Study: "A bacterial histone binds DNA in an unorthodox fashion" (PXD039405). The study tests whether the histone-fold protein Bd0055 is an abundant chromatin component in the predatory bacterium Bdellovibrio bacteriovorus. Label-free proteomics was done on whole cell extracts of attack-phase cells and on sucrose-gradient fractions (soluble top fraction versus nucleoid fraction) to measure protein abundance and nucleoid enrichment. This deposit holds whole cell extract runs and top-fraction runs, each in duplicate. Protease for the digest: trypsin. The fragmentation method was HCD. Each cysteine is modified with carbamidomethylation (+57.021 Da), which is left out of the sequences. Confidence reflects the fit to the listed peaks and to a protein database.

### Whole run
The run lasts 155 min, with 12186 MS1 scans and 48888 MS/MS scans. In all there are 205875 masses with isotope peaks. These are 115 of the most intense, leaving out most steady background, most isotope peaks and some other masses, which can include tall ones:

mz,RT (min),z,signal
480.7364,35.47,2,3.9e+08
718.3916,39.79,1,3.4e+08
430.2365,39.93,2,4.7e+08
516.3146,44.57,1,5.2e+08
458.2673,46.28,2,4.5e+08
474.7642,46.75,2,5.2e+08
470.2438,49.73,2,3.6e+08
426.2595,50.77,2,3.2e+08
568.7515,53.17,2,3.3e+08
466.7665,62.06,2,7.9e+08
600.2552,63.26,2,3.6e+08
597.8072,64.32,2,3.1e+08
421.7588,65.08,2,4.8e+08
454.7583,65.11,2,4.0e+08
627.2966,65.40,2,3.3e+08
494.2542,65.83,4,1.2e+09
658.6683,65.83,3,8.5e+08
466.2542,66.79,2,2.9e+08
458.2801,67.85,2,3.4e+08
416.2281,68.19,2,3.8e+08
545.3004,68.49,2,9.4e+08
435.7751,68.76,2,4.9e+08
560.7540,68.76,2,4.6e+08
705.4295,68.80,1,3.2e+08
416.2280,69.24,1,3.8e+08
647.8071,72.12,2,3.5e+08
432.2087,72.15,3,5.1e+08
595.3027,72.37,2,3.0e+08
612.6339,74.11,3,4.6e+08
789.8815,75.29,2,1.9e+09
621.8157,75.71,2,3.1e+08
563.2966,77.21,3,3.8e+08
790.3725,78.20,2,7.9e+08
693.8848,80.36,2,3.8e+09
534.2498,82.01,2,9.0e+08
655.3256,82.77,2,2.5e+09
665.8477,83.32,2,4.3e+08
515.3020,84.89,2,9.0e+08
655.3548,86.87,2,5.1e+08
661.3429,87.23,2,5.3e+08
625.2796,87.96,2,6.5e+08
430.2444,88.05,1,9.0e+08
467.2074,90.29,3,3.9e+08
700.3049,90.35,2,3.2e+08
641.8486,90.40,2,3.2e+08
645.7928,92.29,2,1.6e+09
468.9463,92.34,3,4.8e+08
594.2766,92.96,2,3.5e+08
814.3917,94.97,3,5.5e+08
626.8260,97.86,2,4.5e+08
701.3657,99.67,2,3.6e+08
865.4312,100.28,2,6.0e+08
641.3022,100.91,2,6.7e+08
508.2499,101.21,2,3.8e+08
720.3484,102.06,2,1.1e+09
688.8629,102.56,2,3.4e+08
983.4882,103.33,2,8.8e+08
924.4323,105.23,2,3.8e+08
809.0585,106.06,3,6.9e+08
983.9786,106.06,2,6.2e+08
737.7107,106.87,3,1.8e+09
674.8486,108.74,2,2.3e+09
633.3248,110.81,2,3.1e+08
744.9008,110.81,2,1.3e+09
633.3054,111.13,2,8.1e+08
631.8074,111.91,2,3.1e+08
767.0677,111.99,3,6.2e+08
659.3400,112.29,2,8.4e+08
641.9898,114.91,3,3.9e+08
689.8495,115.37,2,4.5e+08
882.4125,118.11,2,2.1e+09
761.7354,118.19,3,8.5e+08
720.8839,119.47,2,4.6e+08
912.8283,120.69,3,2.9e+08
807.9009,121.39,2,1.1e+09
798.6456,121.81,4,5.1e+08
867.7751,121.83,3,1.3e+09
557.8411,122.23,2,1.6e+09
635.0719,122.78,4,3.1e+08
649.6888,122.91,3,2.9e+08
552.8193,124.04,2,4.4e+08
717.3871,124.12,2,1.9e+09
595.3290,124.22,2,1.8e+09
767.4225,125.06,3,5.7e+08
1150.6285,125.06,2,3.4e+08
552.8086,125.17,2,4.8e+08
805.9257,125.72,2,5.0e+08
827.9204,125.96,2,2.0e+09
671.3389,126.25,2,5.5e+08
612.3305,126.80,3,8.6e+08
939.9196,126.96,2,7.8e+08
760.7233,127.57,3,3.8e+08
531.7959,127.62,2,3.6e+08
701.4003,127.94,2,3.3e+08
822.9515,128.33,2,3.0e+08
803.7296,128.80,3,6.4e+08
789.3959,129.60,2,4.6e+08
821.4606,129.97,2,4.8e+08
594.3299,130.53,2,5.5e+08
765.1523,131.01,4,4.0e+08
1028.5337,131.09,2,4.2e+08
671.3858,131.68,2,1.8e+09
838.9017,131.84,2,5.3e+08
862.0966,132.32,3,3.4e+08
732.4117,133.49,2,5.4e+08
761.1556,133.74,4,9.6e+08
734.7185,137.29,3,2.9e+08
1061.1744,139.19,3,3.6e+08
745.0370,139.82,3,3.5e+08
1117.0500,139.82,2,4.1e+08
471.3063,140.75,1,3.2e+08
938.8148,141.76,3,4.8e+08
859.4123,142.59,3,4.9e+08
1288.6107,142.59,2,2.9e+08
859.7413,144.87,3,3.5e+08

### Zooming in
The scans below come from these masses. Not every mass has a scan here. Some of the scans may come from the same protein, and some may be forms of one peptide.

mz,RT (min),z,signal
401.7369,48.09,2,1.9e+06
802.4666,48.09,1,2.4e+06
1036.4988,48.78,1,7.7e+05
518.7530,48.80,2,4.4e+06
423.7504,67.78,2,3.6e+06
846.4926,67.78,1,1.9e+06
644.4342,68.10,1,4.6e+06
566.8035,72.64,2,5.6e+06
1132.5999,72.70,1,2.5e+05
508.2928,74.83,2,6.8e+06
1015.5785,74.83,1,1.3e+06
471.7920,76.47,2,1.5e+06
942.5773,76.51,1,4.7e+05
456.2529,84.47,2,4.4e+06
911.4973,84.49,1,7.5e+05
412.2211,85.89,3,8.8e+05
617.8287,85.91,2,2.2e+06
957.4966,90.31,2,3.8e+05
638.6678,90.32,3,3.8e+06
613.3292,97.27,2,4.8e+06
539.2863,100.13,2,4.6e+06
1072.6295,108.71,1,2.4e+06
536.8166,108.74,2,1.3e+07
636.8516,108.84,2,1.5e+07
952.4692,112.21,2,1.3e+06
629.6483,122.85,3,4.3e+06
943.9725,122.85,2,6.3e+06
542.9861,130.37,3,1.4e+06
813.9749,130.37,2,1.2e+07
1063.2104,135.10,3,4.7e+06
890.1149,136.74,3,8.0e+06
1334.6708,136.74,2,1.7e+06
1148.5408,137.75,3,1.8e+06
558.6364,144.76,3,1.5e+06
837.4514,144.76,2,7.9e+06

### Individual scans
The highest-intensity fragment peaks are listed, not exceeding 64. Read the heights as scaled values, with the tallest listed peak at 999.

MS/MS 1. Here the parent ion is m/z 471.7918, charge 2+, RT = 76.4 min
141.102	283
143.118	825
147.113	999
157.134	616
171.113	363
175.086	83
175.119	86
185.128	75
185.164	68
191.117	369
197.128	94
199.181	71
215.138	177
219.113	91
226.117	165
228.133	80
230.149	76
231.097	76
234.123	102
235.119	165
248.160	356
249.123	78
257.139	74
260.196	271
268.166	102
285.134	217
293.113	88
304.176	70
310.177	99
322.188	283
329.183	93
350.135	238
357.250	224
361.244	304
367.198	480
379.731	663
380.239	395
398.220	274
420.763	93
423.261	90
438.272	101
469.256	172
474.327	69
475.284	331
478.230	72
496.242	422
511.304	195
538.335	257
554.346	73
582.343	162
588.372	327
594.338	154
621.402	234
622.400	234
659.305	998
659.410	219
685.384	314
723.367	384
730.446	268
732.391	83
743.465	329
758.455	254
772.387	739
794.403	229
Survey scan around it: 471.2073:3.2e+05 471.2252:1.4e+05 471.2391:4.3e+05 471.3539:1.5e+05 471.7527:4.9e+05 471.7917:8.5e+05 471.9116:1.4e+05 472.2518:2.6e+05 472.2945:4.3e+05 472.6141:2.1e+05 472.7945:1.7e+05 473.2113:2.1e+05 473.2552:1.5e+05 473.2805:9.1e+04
Peptide matches: {"AIHFLLTK": "99%"}
Peak assignments:
147.113 → y1
157.134 → a2
185.128 → b2
230.149 → y2-18
248.160 → y2
304.176 → b3-18
322.188 → b3
361.244 → y3
379.731 → y6^2
398.220 → int. IHF
469.256 → b4
474.327 → y4
511.304 → int. IHFL
554.346 → a5
582.343 → b5
621.402 → y5
758.455 → y6
Looks chimeric with: GLIYEGYK, charge 2, m/z 471.75; its peaks: b2 171.113, y2 310.177, y3 367.198, y4 496.242, y5 659.305, y6 772.387

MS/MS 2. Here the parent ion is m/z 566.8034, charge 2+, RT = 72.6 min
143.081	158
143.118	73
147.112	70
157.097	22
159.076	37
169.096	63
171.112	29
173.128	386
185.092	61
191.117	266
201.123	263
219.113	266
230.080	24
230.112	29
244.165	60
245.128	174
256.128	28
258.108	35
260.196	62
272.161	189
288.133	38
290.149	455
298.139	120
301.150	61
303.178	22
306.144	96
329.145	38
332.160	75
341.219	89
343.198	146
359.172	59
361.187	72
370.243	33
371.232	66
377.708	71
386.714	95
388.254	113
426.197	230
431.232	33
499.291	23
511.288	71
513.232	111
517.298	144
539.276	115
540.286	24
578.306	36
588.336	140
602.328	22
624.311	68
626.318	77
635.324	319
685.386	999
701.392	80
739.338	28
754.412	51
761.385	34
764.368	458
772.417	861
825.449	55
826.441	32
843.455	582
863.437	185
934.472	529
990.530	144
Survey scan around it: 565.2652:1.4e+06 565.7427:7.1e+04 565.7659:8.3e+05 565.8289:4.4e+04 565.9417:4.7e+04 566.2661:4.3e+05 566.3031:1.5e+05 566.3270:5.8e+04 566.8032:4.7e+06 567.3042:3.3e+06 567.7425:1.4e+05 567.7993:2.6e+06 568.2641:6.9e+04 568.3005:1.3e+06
Peptide matches: {"AAFASPAEQLK": "99%"}
Peak assignments:
143.081 → b2
147.112 → y1
157.097 → int. SP-28
159.076 → int. AS
169.096 → int. PA
185.092 → int. SP
191.117 → int. AF-28
219.113 → int. AF
230.112 → int. EQ-28
256.128 → int. ASP
258.108 → int. EQ
260.196 → y2
288.133 → int. FAS-18
290.149 → b3
298.139 → int. PAE
306.144 → int. FAS
329.145 → int. AEQ
343.198 → y6^2
361.187 → b4
370.243 → y3-18
371.232 → y3-17
377.708 → y7-18^2
386.714 → y7^2
388.254 → y3
426.197 → int. PAEQ
499.291 → y4-18
517.298 → y4
588.336 → y5
685.386 → y6
754.412 → y7-18
772.417 → y7
825.449 → y8-18
843.455 → y8
990.530 → y9
Looks chimeric with: TVAVEGFANAR, charge 2, m/z 567.80; its peaks: b2 201.123, b3 272.161, y4 431.232, y5 578.306, y6 635.324, y7 764.368, y8 863.437, y9 934.472

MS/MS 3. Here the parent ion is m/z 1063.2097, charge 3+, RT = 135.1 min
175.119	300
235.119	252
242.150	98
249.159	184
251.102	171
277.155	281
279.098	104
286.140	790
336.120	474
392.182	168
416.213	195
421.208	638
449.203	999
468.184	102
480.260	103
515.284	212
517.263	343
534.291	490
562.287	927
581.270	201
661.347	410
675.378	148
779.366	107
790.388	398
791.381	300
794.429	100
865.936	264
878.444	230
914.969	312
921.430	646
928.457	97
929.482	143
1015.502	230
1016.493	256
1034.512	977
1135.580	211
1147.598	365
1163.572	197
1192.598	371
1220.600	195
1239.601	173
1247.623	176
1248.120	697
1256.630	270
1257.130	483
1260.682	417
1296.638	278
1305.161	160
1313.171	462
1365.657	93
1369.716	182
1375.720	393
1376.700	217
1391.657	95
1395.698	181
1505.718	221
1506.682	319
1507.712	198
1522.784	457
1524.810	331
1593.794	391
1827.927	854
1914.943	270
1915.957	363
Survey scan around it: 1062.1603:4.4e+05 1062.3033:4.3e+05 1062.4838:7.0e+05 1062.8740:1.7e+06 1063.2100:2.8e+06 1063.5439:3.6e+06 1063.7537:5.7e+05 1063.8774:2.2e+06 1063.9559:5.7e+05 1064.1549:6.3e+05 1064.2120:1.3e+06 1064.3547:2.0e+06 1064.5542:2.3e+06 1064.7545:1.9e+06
Peptide matches: {"IGDYLIQNNQLSPHAFDLILMEQMNIR as its M+1 isotope": "99%"}
Peak assignments:
175.119 → y1
235.119 → int. PH
242.150 → int. IQ
249.159 → int. YL-28
251.102 → int. DY-28
277.155 → int. YL
279.098 → int. DY
286.140 → b3
336.120 → int. GDY
392.182 → int. DYL
421.208 → a4
449.203 → b4
534.291 → a5
562.287 → b5
661.347 → y5
675.378 → b6
790.388 → y6
865.936 → y14^2
921.430 → y7
1016.493 → y8-18
1034.512 → y8
1135.580 → y19^2
1147.598 → y9
1192.598 → y20^2
1247.623 → y21-18^2
1248.120 → y21-17^2
1256.630 → y21^2
1257.130 → y21^2 M+1
1260.682 → y10
1313.171 → y22^2
1369.716 → y23^2
1375.720 → y11
1522.784 → y12
1593.794 → b14
1827.927 → y15
1914.943 → y16
1915.957 → y16 M+1

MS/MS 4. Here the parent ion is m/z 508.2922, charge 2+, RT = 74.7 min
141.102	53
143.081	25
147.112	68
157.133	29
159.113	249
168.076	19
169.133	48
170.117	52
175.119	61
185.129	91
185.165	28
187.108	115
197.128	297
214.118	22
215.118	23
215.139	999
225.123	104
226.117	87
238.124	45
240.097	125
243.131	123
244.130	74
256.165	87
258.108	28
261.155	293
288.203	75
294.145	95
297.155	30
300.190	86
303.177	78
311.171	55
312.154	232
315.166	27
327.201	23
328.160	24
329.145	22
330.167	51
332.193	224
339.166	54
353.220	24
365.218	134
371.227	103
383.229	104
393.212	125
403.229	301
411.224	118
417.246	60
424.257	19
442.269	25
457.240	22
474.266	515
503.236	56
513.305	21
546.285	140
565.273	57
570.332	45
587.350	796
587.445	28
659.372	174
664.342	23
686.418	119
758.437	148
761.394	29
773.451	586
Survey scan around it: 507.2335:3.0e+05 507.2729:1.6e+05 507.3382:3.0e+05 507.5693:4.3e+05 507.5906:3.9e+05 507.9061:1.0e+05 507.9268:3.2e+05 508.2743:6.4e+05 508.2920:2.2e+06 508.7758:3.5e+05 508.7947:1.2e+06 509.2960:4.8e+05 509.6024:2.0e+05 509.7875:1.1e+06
Peptide matches: {"EISVLAAANK": "99%"}
Peak assignments:
143.081 → int. AA
147.112 → y1
157.133 → int. LA-28
159.113 → int. SV-28
185.129 → int. LA
187.108 → int. SV
214.118 → int. AAA
215.139 → a2
225.123 → b2-18
243.131 → b2
244.130 → y2-17
256.165 → int. LAA
261.155 → y2
300.190 → int. ISV
312.154 → b3-18
315.166 → y3-17
327.201 → int. LAAA
328.160 → int. AAAN
330.167 → b3
332.193 → y3
371.227 → int. SVLA
403.229 → y4
411.224 → b4-18
457.240 → y5-17
474.266 → y5
587.350 → y6
686.418 → y7
773.451 → y8

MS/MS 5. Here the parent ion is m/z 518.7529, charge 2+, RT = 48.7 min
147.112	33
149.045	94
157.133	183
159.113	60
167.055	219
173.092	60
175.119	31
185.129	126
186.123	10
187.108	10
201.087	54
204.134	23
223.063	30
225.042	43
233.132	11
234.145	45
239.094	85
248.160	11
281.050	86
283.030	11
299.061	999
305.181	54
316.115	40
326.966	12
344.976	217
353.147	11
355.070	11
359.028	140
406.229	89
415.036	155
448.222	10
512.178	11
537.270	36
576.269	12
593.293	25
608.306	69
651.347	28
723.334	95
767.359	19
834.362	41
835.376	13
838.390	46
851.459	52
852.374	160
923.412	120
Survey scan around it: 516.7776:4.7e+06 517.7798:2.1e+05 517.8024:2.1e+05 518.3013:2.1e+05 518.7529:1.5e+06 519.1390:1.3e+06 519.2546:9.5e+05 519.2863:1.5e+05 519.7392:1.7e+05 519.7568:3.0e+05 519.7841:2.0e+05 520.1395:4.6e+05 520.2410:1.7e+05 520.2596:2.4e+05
Peptide matches: {"LAEDAMTASK": "99%"}
Peak assignments:
147.112 → y1
157.133 → a2
185.129 → b2
234.145 → y2
305.181 → y3
316.115 → int. AED
406.229 → y4
537.270 → y5
608.306 → y6
723.334 → y7
834.362 → y8-18
852.374 → y8
923.412 → y9

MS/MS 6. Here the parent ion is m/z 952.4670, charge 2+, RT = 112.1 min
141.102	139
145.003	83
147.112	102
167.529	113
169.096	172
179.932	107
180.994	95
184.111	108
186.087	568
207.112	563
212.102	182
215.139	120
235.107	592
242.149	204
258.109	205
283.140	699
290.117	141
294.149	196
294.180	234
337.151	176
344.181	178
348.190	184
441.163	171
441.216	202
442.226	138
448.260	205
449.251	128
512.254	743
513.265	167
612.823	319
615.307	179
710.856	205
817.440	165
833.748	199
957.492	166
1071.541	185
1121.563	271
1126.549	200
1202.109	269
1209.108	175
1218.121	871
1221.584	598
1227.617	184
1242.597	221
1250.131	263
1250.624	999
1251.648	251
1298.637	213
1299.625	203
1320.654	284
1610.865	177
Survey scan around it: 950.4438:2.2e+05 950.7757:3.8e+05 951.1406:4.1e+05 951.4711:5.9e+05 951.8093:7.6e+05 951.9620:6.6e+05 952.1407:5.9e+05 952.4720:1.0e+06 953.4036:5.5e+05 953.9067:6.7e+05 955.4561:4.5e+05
Peptide matches: {"SFIQEATQSTQAVAFM(+15.99)K as its M+1 isotope": "99%"}
Peak assignments:
147.112 → y1
207.112 → a2
235.107 → b2
242.149 → int. AVA
294.149 → y2
348.190 → b3
441.216 → y3
442.226 → int. IQEA
512.254 → y4
1126.549 → y10
1221.584 → b11
1227.617 → y11
1298.637 → y12

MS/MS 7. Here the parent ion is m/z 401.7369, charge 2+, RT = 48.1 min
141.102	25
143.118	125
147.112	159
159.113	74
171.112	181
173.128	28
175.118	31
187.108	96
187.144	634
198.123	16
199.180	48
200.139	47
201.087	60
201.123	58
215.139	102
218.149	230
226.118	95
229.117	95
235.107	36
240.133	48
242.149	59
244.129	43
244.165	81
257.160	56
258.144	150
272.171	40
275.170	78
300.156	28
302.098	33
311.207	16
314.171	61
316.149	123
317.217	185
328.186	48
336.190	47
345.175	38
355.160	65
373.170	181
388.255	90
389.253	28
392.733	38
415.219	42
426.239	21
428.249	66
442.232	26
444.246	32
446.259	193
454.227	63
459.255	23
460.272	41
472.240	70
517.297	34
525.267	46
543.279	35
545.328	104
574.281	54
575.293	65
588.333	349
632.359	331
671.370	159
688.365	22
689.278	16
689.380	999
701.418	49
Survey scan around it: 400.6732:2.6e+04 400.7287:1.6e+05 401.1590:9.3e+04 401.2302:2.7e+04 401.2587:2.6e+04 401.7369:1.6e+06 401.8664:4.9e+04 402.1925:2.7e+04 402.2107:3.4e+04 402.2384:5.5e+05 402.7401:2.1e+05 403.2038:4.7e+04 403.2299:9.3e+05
Peptide matches: {"LGSVEVAK": "99%"}
Peak assignments:
143.118 → a2
147.112 → y1
159.113 → int. SV-28
171.112 → b2
187.108 → int. SV
200.139 → y2-18
201.123 → y2-17
218.149 → y2
226.118 → int. GSV-18
229.117 → int. VE
240.133 → b3-18
244.129 → int. GSV
258.144 → b3
300.156 → int. EVA
316.149 → int. SVE
317.217 → y3
328.186 → int. VEV
336.190 → y7-18^2
373.170 → int. GSVE
392.733 → p-18^2
415.219 → int. SVEV
428.249 → y4-18
446.259 → y4
545.328 → y5
632.359 → y6
671.370 → y7-18
689.380 → y7

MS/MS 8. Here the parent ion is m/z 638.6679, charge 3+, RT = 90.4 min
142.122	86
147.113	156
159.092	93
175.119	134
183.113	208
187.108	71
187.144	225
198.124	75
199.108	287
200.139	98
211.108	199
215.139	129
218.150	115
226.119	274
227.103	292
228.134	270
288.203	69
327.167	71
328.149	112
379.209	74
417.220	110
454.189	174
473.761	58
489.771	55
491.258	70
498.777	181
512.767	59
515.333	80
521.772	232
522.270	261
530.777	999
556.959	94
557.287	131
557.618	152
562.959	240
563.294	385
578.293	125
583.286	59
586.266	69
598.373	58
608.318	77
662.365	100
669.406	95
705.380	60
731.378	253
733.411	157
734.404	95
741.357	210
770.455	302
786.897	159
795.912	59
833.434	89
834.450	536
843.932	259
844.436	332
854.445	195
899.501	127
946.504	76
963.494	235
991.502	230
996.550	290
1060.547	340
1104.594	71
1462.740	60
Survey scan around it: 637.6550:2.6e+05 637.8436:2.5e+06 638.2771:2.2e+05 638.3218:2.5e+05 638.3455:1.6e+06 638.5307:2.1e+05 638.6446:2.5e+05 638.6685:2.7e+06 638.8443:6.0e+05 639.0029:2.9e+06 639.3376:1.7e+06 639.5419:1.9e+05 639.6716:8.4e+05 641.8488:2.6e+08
Peptide matches: {"LNPQTQQLHLYSSWAK": "99%"}
Peak assignments:
147.113 → y1
159.092 → immonium W
200.139 → a2
211.108 → b2-17
218.150 → y2
228.134 → b2
327.167 → int. PQT
379.209 → int. QLH
491.258 → y4
521.772 → b9-18^2
522.270 → b9-17^2
530.777 → b9^2
562.959 → y14^3
563.294 → y14^3 M+1
578.293 → y5
583.286 → int. PQTQQ
608.318 → y10-17^2
731.378 → y12^2
741.357 → y6
786.897 → y13-17^2
843.932 → y14^2
844.436 → y14^2 M+1
854.445 → y7
991.502 → y8
1060.547 → b9
1104.594 → y9

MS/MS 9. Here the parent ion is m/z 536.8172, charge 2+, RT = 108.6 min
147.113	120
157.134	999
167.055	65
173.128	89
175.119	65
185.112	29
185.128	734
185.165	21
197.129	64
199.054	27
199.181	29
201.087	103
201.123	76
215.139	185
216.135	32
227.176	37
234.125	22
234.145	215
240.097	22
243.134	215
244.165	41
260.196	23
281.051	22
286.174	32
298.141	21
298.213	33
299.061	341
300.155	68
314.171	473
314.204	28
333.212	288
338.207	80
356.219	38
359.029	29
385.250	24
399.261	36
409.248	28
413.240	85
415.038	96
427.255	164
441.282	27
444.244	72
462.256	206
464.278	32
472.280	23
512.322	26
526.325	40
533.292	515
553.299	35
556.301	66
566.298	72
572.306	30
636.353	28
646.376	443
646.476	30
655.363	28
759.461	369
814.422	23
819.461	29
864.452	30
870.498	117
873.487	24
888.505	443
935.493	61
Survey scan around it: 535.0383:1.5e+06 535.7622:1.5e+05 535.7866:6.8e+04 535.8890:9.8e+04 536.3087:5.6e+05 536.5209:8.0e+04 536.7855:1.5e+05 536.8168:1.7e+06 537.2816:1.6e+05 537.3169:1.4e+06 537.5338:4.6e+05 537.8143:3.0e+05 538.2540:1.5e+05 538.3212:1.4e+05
Peptide matches: {"ALELLAEVSK": "99%"}
Peak assignments:
147.113 → y1
157.134 → a2
185.128 → b2
199.181 → int. LL-28
201.087 → int. AE
215.139 → int. LE-28
216.135 → y2-18
227.176 → int. LL
234.145 → y2
243.134 → int. LE
286.174 → a3
298.213 → int. LLA
300.155 → int. AEV
314.171 → b3
333.212 → y3
338.207 → int. LEL-18
356.219 → int. LEL
399.261 → a4
409.248 → b4-18
413.240 → int. LAEV
427.255 → b4
444.244 → y4-18
462.256 → y4
533.292 → y5
646.376 → y6
759.461 → y7
870.498 → y8-18
888.505 → y8
Looks chimeric with: KGGVVAFVDAEHALDINYAR, charge 4, m/z 537.03; its peaks: y1 175.119, b5 441.282, b6 512.322, y7 864.452, b9 873.487, y8 935.493

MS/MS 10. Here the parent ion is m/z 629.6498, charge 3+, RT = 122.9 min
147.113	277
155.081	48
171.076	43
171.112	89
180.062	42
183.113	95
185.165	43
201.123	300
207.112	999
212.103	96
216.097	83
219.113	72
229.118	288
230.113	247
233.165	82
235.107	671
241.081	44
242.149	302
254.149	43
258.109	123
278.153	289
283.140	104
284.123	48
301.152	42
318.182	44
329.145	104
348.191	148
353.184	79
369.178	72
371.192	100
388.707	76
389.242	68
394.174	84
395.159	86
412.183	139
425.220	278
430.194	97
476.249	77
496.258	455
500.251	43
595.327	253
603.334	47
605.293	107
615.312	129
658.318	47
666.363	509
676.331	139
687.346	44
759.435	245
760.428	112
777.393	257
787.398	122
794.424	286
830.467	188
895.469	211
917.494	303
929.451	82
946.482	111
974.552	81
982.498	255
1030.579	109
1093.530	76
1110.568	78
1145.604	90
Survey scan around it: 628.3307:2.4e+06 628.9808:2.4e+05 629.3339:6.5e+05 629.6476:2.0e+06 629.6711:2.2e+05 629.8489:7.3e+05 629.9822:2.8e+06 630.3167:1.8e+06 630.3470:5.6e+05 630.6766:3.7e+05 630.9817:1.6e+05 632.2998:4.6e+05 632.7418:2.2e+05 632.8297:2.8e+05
Peptide matches: {"SFIQEATQSTQAVAFMK": "99%"}
Peak assignments:
147.113 → y1
171.112 → int. AV
207.112 → a2
212.103 → int. TQ-18
216.097 → int. QS
219.113 → int. AF
230.113 → int. TQ
235.107 → b2
242.149 → int. IQ
258.109 → int. QE
278.153 → y2
283.140 → int. ATQ-18
301.152 → int. ATQ
318.182 → int. VAF
329.145 → int. QEA
348.191 → b3
353.184 → int. IQE-18
371.192 → int. IQE
425.220 → y3
430.194 → int. QEAT
476.249 → b4
496.258 → y4
595.327 → y5
605.293 → b5
658.318 → b6-18
666.363 → y6
676.331 → b6
794.424 → y7
895.469 → y8
982.498 → y9
1110.568 → y10

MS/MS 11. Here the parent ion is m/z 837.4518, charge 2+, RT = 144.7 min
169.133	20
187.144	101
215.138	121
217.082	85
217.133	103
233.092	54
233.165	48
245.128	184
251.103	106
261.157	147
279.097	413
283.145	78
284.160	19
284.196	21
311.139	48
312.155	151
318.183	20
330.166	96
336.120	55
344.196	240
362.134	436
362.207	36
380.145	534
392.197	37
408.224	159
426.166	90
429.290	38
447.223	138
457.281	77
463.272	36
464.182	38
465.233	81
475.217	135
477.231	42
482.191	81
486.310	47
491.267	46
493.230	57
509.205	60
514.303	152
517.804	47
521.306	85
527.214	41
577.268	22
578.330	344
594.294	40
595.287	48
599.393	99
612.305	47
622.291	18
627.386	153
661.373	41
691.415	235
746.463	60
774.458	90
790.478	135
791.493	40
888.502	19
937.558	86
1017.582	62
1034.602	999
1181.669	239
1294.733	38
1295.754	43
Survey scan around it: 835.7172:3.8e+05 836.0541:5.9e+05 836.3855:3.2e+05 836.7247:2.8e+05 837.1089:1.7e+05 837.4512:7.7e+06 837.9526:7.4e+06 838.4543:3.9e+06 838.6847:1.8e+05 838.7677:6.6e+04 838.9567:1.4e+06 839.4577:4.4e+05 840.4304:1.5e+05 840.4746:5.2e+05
Peptide matches: {"YDTLFPFVIGLFNK": "99%"}
Peak assignments:
187.144 → int. TL-28
215.138 → int. TL
217.082 → int. DT
217.133 → int. FP-28
245.128 → int. FP
251.103 → a2
261.157 → y2
279.097 → b2
284.196 → int. IGL
312.155 → int. DTL-18
318.183 → int. GLF
330.166 → int. DTL
344.196 → int. PFV
362.134 → b3-18
362.207 → int. TLF
380.145 → b3
392.197 → int. FPF
408.224 → y3
457.281 → int. PFVI
465.233 → a4
475.217 → b4-18
477.231 → int. DTLF
491.267 → int. FPFV
493.230 → b4
514.303 → int. PFVIG
517.804 → y9^2
521.306 → y4
578.330 → y5
622.291 → b5-18
627.386 → int. PFVIGL
691.415 → y6
790.478 → y7
937.558 → y8
1017.582 → y9-17
1034.602 → y9
1181.669 → y10

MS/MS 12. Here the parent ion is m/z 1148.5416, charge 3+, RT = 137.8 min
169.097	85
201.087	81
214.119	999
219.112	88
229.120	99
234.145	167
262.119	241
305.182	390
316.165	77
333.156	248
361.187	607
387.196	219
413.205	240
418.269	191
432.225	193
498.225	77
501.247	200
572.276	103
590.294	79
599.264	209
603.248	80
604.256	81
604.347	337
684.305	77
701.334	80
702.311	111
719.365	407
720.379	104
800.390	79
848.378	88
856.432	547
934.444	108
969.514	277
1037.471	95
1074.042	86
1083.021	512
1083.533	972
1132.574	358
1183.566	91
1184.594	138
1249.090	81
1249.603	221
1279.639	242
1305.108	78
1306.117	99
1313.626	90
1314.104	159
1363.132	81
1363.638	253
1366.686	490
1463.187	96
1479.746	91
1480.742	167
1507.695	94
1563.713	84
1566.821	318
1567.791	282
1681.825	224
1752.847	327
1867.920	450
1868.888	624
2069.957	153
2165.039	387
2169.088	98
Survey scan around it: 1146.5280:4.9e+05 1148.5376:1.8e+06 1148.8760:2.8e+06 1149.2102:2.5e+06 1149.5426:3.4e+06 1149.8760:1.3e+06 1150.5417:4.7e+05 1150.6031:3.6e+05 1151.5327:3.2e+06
Peptide matches: {"VNFASAEVEMSNPSIDADSLSFYLHDWIASK": "99%"}
Peak assignments:
201.087 → int. AE
214.119 → b2
219.112 → int. FA
229.120 → int. EV
234.145 → y2
262.119 → int. NF
305.182 → y3
333.156 → int. NFA
361.187 → b3
413.205 → int. PSID
418.269 → y4
432.225 → b4
501.247 → b5-18
572.276 → b6-18
590.294 → b6
599.264 → int. PSIDAD
604.347 → y5
701.334 → b7-18
702.311 → b7-17
719.365 → y6
800.390 → b8-18
856.432 → y7
934.444 → y16^2
969.514 → y8
1074.042 → y19-18^2
1083.021 → y19^2
1132.574 → y9
1183.566 → y21^2
1249.090 → y22^2
1249.603 → y22^2 M+1
1279.639 → y10
1305.108 → y23-17^2
1313.626 → y23^2
1363.132 → b25^2
1363.638 → b25^2 M+1
1366.686 → y11
1463.187 → y26^2
1479.746 → y12
1566.821 → y13
1681.825 → y14
1752.847 → y15
1867.920 → y16
2165.039 → y19

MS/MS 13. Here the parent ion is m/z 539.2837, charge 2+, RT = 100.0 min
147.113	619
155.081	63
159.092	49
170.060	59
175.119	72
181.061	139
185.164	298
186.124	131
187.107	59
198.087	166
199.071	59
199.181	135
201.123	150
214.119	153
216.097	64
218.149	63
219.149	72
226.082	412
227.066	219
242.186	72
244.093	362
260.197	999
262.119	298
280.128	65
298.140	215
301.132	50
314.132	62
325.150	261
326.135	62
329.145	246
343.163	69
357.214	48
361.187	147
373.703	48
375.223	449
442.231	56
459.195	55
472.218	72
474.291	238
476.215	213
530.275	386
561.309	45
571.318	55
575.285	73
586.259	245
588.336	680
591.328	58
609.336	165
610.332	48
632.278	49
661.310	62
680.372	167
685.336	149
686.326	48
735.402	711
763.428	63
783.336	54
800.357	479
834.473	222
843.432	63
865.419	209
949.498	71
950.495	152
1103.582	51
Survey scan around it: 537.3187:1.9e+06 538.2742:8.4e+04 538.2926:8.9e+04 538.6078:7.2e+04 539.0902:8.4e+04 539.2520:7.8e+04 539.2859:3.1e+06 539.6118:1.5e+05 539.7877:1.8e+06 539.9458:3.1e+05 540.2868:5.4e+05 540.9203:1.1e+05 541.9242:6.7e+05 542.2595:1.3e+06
Peptide matches: {"QDVFNVDLK": "99%"}
Peak assignments:
147.113 → y1
186.124 → int. NV-28
214.119 → int. NV
216.097 → a2
226.082 → b2-18
227.066 → b2-17
242.186 → y2-18
244.093 → b2
260.197 → y2
262.119 → int. FN
325.150 → b3-18
326.135 → b3-17
329.145 → int. NVD
343.163 → b3
357.214 → y3-18
361.187 → int. VFN
375.223 → y3
442.231 → int. NVDL
472.218 → b4-18
474.291 → y4
476.215 → int. DVFN
530.275 → p-18^2
586.259 → b5-18
588.336 → y5
685.336 → b6-18
735.402 → y6
800.357 → b7-18
834.473 → y7
949.498 → y8

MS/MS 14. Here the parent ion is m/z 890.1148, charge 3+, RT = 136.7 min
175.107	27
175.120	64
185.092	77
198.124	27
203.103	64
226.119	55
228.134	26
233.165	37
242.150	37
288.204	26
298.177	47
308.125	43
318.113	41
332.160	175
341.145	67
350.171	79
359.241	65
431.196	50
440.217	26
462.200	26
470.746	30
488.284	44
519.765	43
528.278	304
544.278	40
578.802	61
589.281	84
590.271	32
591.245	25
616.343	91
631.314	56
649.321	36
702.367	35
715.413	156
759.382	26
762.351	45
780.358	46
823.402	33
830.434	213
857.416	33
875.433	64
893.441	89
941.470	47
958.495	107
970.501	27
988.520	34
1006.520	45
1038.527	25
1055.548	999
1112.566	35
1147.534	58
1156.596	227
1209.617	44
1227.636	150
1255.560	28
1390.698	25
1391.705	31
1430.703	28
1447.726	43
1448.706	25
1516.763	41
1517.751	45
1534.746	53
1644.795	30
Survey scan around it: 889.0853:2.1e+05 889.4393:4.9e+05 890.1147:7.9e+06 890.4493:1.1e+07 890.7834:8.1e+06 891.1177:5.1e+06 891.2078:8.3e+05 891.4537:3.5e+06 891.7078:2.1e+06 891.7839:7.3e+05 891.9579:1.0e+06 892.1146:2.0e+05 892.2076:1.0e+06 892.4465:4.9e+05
Peptide matches: {"TTFLGEMLIQSGYATPQDVQEALR": "99%"}
Peak assignments:
175.107 → a2
175.120 → y1
185.092 → b2-18
198.124 → int. PQ-28
203.103 → b2
226.119 → int. PQ
228.134 → int. VQ
242.150 → int. IQ
288.204 → y2
308.125 → int. SGY
318.113 → int. GEM
332.160 → b3-18
341.145 → int. PQD
350.171 → b3
359.241 → y3
431.196 → int. LGEM
440.217 → int. PQDV
470.746 → y8-18^2
488.284 → y4
519.765 → y9-17^2
528.278 → y9^2
578.802 → y10^2
616.343 → y5
631.314 → b6-18
649.321 → b6
715.413 → y6
762.351 → b7-18
780.358 → b7
823.402 → y15-17^2
830.434 → y7
875.433 → b8-18
893.441 → b8
941.470 → y8-17
958.495 → y8
988.520 → b9-18
1006.520 → b9
1038.527 → y9-17
1055.548 → y9
1156.596 → y10
1209.617 → y11-18
1227.636 → y11
1390.698 → y12
1391.705 → y12 M+1
1430.703 → y13-17
1447.726 → y13
1534.746 → y14
1644.795 → y15-18

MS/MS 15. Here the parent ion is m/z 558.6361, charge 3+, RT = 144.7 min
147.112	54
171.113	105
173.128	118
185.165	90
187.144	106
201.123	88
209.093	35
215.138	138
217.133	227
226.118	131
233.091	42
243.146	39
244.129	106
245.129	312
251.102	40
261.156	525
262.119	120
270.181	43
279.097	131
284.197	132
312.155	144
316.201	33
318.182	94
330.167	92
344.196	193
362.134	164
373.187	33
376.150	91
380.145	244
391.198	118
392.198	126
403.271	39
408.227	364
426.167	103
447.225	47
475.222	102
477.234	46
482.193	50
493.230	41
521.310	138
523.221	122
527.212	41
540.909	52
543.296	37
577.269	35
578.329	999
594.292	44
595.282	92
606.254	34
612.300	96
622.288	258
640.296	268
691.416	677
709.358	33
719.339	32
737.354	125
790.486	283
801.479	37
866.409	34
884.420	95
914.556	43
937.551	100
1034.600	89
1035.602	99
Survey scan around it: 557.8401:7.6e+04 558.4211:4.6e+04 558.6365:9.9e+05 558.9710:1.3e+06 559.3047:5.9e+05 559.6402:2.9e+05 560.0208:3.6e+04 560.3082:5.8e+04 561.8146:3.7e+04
The same neutral mass as scan 11, at another charge and at about the same time. Shared peaks include that scan's y2, y3, y4, y5, y6, y7, y8 and y9.
Peptide matches: {"YDTLFPFVIGLFNK": "99%"}
Peak assignments:
147.112 → y1
171.113 → int. IG
187.144 → int. TL-28
215.138 → int. TL
217.133 → int. FP-28
243.146 → y2-18
244.129 → y2-17
245.129 → int. FP
251.102 → a2
261.156 → y2
262.119 → int. FN
270.181 → int. VIG
279.097 → b2
284.197 → int. IGL
312.155 → int. DTL-18
318.182 → int. GLF
330.167 → int. DTL
344.196 → int. PFV
362.134 → b3-18
380.145 → b3
391.198 → y3-17
392.198 → int. FPF
408.227 → y3
475.222 → b4-18
477.234 → int. DTLF
493.230 → b4
521.310 → y4
578.329 → y5
612.300 → a5
622.288 → b5-18
640.296 → b5
691.416 → y6
709.358 → a6
719.339 → b6-18
737.354 → b6
790.486 → y7
866.409 → b7-18
884.420 → b7
937.551 → y8
1034.600 → y9
1035.602 → y9 M+1

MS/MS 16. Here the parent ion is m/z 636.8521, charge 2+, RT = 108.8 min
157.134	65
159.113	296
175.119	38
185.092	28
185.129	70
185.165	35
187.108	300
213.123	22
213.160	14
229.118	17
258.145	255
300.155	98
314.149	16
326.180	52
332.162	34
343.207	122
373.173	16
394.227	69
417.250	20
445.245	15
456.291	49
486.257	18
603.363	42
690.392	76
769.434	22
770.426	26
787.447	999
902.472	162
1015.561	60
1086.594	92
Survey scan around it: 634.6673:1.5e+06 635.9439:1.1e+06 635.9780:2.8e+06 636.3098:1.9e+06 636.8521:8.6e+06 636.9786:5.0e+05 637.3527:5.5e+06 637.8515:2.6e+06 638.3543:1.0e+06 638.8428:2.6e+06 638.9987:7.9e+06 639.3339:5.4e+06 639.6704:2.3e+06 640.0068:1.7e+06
Peptide matches: {"SVALDPSFIPAR": "99%"}
Peak assignments:
157.134 → int. AL-28
159.113 → a2
175.119 → y1
185.092 → int. PS
185.129 → int. AL
187.108 → b2
229.118 → int. LD
258.145 → b3
300.155 → int. ALD
314.149 → int. PSF-18
326.180 → y3-17
332.162 → int. PSF
343.207 → y3
394.227 → y7^2
445.245 → int. PSFI
456.291 → y4
486.257 → b5
603.363 → y5
690.392 → y6
769.434 → y7-18
770.426 → y7-17
787.447 → y7
902.472 → y8
1015.561 → y9
1086.594 → y10

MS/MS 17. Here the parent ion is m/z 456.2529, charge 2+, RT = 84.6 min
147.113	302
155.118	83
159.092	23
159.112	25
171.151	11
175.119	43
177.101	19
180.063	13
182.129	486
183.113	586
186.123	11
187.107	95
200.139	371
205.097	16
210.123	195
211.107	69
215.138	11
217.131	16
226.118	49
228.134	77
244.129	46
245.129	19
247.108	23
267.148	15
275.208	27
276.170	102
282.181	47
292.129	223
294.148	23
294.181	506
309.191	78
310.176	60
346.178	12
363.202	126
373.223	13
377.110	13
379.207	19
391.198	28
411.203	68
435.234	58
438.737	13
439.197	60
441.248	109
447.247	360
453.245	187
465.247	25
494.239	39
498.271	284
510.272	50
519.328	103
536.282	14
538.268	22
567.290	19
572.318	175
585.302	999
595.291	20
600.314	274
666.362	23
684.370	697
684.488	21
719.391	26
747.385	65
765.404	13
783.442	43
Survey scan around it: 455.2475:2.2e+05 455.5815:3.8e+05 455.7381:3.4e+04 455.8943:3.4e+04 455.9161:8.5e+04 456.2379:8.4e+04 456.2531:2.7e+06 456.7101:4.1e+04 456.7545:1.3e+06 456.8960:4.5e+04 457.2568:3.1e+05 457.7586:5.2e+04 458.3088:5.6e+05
Peptide matches: {"QVVSGFFK": "99%"}
Peak assignments:
147.113 → y1
159.112 → int. VS-28
177.101 → int. GF-28
187.107 → int. VS
200.139 → a2
205.097 → int. GF
210.123 → b2-18
211.107 → b2-17
226.118 → int. VSG-18
228.134 → b2
244.129 → int. VSG
276.170 → y2-18
292.129 → int. SGF
294.181 → y2
309.191 → b3-18
310.176 → b3-17
391.198 → int. VSGF
439.197 → int. SGFF
441.248 → y3
447.247 → p-18^2
453.245 → b5-18
498.271 → y4
567.290 → y5-18
585.302 → y5
600.314 → b6-18
666.362 → y6-18
684.370 → y6
747.385 → b7-18
783.442 → y7

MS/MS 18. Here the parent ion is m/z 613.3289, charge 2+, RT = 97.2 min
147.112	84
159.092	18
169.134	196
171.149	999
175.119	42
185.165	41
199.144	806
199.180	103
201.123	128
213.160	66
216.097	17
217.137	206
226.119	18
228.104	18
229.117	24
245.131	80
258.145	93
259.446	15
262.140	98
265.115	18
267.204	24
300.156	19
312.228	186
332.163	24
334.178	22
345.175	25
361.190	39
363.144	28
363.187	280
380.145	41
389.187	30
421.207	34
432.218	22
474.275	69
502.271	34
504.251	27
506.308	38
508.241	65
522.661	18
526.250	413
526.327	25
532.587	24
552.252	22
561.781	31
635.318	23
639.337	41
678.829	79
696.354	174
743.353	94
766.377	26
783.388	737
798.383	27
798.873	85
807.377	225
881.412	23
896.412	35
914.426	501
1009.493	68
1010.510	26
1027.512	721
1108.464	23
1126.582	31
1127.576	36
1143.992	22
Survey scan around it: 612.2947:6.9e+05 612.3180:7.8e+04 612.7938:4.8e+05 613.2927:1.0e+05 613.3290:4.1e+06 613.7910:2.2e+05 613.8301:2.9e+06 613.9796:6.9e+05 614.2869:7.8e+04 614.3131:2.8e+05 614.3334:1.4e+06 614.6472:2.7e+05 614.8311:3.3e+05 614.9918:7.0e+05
Peptide matches: {"VVLMSGIYTDK": "99%"}
Peak assignments:
147.112 → y1
171.149 → a2
185.165 → int. VL-28
199.144 → b2
213.160 → int. VL
217.137 → int. LM-28
245.131 → int. LM
258.145 → int. SGI
262.140 → y2
312.228 → b3
332.163 → int. LMS
334.178 → int. GIY
345.175 → y3-18
363.187 → y3
380.145 → int. YTD
389.187 → int. LMSG
421.207 → int. SGIY
508.241 → y4-18
526.250 → y4
639.337 → y5
696.354 → y6
783.388 → y7
896.412 → y8-18
914.426 → y8
1009.493 → y9-18
1027.512 → y9
1126.582 → y10

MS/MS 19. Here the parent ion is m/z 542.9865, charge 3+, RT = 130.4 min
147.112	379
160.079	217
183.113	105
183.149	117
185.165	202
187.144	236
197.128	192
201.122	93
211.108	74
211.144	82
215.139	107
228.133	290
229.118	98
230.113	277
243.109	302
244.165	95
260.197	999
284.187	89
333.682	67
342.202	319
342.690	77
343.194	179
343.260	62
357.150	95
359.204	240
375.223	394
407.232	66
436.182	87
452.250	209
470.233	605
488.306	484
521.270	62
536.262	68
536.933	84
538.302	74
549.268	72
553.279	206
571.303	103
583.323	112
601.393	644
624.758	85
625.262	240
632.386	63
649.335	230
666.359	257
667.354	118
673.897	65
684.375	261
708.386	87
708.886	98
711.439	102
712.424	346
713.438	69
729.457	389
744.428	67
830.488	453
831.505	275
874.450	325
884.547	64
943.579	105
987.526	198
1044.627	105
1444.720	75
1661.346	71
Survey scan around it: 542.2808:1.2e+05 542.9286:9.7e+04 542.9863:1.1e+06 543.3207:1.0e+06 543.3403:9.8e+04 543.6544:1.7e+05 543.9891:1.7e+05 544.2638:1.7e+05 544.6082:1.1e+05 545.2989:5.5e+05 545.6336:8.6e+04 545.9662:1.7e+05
Peptide matches: {"LNNQITLTQLLDIK": "99%"}
Peak assignments:
147.112 → y1
187.144 → int. IT-28
197.128 → int. IT-18
201.122 → int. LD-28
211.108 → b2-17
215.139 → int. IT
228.133 → b2
229.118 → int. LD
230.113 → int. TQ
243.109 → int. NQ
260.197 → y2
342.202 → int. LLD
343.194 → int. QIT
357.150 → int. NNQ
375.223 → y3
470.233 → b4
488.306 → y4
583.323 → b5
601.393 → y5
666.359 → b6-18
711.439 → y6-18
712.424 → y6-17
729.457 → y6
830.488 → y7
943.579 → y8
1044.627 → y9

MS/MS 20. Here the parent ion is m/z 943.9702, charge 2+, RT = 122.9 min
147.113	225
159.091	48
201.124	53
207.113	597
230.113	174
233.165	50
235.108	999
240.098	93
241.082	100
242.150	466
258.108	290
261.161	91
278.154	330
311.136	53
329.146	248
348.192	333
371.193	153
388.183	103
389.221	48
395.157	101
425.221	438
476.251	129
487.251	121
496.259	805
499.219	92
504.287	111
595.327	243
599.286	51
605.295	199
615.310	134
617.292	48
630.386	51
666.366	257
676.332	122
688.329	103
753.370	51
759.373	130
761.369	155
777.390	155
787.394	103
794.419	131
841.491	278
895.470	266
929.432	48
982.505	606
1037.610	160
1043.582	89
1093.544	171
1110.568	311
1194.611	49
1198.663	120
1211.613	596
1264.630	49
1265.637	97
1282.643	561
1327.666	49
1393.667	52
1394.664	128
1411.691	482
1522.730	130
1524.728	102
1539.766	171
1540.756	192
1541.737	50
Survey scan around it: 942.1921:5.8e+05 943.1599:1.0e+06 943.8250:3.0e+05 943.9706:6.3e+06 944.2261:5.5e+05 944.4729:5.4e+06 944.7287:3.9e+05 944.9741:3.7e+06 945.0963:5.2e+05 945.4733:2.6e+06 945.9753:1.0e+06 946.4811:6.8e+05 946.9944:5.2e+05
The same neutral mass as scan 10, in a different charge state and at about the same time. Recurring here: scan 10's y3, y4, y5, y6, y7, y8, y9 and y10.
Peptide matches: {"SFIQEATQSTQAVAFMK": "99%"}
Peak assignments:
147.113 → y1
207.113 → a2
230.113 → int. TQ
233.165 → int. FI-28
235.108 → b2
240.098 → int. QE-18
242.150 → int. IQ
258.108 → int. QE
261.161 → int. FI
278.154 → y2
311.136 → int. QEA-18
329.146 → int. QEA
348.192 → b3
371.193 → int. IQE
388.183 → int. ATQS
389.221 → int. FIQ
425.221 → y3
476.251 → b4
496.259 → y4
595.327 → y5
605.295 → b5
666.366 → y6
676.332 → b6
759.373 → b7-18
761.369 → y14-18^2
794.419 → y7
895.470 → y8
982.505 → y9
1093.544 → y10-17
1110.568 → y10
1211.613 → y11
1264.630 → y12-18
1265.637 → y12-17
1282.643 → y12
1393.667 → y13-18
1394.664 → y13-17
1411.691 → y13
1522.730 → y14-17
1539.766 → y14

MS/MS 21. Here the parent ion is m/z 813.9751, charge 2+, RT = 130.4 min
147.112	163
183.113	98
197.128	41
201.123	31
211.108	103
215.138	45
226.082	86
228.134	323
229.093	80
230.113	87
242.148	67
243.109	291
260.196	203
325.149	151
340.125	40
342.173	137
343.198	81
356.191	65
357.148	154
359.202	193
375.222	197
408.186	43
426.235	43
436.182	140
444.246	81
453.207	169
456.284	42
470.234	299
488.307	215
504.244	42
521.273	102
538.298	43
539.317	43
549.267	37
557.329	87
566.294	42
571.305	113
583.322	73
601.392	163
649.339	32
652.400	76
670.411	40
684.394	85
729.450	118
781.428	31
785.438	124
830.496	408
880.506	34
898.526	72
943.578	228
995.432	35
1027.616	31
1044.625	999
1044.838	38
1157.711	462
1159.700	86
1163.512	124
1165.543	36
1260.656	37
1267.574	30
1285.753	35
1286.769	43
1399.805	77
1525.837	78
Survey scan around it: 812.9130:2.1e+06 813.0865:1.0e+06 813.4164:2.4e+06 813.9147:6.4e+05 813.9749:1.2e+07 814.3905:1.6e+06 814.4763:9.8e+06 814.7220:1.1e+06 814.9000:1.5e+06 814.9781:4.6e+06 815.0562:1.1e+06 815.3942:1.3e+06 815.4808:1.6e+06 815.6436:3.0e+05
The same neutral mass as scan 19, at another charge and at about the same time. The peaks in common include that scan's y2, y3, y4, y5, y6, y7, y8 and y9.
Peptide matches: {"LNNQITLTQLLDIK": "99%"}
Peak assignments:
147.112 → y1
197.128 → int. IT-18
211.108 → b2-17
215.138 → int. IT
228.134 → b2
229.093 → int. NN
230.113 → int. TQ
242.148 → int. QI
243.109 → int. NQ
260.196 → y2
325.149 → b3-17
342.173 → b3
343.198 → int. QIT
356.191 → int. NQI
357.148 → int. NNQ
375.222 → y3
444.246 → int. TLTQ
453.207 → b4-17
456.284 → int. QITL
470.234 → b4
488.307 → y4
566.294 → b5-17
583.322 → b5
601.392 → y5
729.450 → y6
830.496 → y7
943.578 → y8
1044.625 → y9
1157.711 → y10
1399.805 → y12

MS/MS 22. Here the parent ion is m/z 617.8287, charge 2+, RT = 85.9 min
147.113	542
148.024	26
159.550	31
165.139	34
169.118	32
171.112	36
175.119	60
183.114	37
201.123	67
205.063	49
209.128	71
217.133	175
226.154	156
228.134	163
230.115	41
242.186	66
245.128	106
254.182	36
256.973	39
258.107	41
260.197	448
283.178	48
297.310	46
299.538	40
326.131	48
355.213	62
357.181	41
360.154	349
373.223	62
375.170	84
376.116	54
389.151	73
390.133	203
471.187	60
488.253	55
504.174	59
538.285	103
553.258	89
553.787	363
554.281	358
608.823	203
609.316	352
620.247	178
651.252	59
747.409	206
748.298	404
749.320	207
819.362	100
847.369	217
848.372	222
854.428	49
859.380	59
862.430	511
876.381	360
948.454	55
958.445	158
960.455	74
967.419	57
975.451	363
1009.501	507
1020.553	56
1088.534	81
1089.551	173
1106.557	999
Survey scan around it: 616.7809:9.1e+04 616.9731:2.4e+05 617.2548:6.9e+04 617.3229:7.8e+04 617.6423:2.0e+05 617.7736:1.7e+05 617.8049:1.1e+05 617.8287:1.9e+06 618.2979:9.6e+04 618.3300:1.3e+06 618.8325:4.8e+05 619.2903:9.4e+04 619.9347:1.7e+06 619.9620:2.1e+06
Peptide matches: {"KPFDMEQVLK": "99%"}
Peak assignments:
147.113 → y1
209.128 → b2-17
217.133 → int. PF-28
226.154 → b2
228.134 → int. QV
230.115 → int. EQ-28
242.186 → y2-18
245.128 → int. PF
258.107 → int. EQ
260.197 → y2
355.213 → b3-18
360.154 → int. PFD
373.223 → b3
376.116 → int. DME
389.151 → int. MEQ
488.253 → b4
504.174 → int. DMEQ
553.787 → y9^2
608.823 → p-18^2
609.316 → p-17^2
747.409 → y6
748.298 → int. PFDMEQ
859.380 → b7-17
862.430 → y7
876.381 → b7
958.445 → b8-17
975.451 → b8
1009.501 → y8
1088.534 → b9
1106.557 → y9

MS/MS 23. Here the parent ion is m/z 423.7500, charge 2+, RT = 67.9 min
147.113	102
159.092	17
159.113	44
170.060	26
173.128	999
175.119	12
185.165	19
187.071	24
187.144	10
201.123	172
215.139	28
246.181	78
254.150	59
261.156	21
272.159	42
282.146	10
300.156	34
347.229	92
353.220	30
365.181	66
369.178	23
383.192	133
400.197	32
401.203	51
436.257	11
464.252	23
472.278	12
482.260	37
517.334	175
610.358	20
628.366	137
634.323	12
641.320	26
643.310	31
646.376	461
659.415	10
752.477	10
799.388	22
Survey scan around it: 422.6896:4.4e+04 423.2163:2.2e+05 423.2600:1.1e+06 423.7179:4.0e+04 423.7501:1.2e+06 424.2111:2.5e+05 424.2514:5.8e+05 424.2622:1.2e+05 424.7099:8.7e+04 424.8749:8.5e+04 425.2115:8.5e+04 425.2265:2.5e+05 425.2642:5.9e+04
Peptide matches: {"SLEGLTVK": "99%"}
Peak assignments:
147.113 → y1
173.128 → a2
187.071 → int. EG
187.144 → int. LT-28
201.123 → b2
215.139 → int. LT
246.181 → y2
254.150 → int. GLT-18
272.159 → int. GLT
282.146 → int. LEG-18
300.156 → int. LEG
347.229 → y3
369.178 → b4-18
401.203 → int. EGLT
482.260 → b5-18
517.334 → y5
628.366 → y6-18
646.376 → y6

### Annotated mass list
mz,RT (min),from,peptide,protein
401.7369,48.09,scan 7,LGSVEVAK,Two-component response regulator (Q6MKI8)
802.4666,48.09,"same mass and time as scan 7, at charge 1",LGSVEVAK,Two-component response regulator (Q6MKI8)
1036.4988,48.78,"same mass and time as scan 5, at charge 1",LAEDAMTASK,Two-component response regulator (Q6MKI8)
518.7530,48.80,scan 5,LAEDAMTASK,Two-component response regulator (Q6MKI8)
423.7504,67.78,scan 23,SLEGLTVK,Two-component response regulator (Q6MKI8)
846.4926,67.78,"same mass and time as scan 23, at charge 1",SLEGLTVK,Two-component response regulator (Q6MKI8)
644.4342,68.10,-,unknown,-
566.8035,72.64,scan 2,AAFASPAEQLK,Two-component response regulator (Q6MKI8)
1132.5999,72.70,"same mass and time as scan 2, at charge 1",AAFASPAEQLK,Two-component response regulator (Q6MKI8)
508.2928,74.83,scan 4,EISVLAAANK,Two-component response regulator (Q6MKI8)
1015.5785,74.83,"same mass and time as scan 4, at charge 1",EISVLAAANK,Two-component response regulator (Q6MKI8)
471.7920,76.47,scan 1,AIHFLLTK,Two-component response regulator (Q6MKI8)
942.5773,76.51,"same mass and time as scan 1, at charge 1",AIHFLLTK,Two-component response regulator (Q6MKI8)
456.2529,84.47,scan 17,QVVSGFFK,Two-component response regulator (Q6MKI8)
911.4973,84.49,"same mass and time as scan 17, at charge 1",QVVSGFFK,Two-component response regulator (Q6MKI8)
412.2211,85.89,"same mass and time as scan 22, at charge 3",KPFDMEQVLK,Two-component response regulator (Q6MKI8)
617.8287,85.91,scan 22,KPFDMEQVLK,Two-component response regulator (Q6MKI8)
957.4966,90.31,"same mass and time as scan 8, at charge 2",LNPQTQQLHLYSSWAK,Two-component response regulator (Q6MKI8)
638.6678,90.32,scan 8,LNPQTQQLHLYSSWAK,Two-component response regulator (Q6MKI8)
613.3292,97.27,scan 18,VVLMSGIYTDK,Two-component response regulator (Q6MKI8)
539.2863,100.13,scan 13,QDVFNVDLK,Two-component response regulator (Q6MKI8)
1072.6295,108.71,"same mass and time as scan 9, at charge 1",ALELLAEVSK,Two-component response regulator (Q6MKI8)
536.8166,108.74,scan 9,ALELLAEVSK,Two-component response regulator (Q6MKI8)
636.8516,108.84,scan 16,SVALDPSFIPAR,Two-component response regulator (Q6MKI8)
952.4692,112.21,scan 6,SFIQEATQSTQAVAFM(+15.99)K as its M+1 isotope,Two-component response regulator (Q6MKI8)
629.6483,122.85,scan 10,SFIQEATQSTQAVAFMK,Two-component response regulator (Q6MKI8)
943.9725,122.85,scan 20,SFIQEATQSTQAVAFMK,Two-component response regulator (Q6MKI8)
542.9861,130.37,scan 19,LNNQITLTQLLDIK,Two-component response regulator (Q6MKI8)
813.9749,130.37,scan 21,LNNQITLTQLLDIK,Two-component response regulator (Q6MKI8)
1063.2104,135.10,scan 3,IGDYLIQNNQLSPHAFDLILMEQMNIR as its M+1 isotope,Two-component response regulator (Q6MKI8)
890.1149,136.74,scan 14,TTFLGEMLIQSGYATPQDVQEALR,Two-component response regulator (Q6MKI8)
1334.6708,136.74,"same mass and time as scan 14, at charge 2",TTFLGEMLIQSGYATPQDVQEALR,Two-component response regulator (Q6MKI8)
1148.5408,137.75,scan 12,VNFASAEVEMSNPSIDADSLSFYLHDWIASK,Two-component response regulator (Q6MKI8)
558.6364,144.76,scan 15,YDTLFPFVIGLFNK,Two-component response regulator (Q6MKI8)
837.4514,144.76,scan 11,YDTLFPFVIGLFNK,Two-component response regulator (Q6MKI8)

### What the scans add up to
- Scans 1, 2, 3, 4, 5, 6, 7, 8, 9, 10, 11, 12, 13, 14, 15, 16, 17, 18, 19, 20, 21, 22 and 23: 19 peptides of Two-component response regulator (Bd2402, Q6MKI8). These scans cover residues 83-120, 212-235, 242-268, 280-310, 348-369, 379-386, 395-405, 467-476, 518-551, 572-585, 600-611, 613-622 and 624-640 of its 642 residues.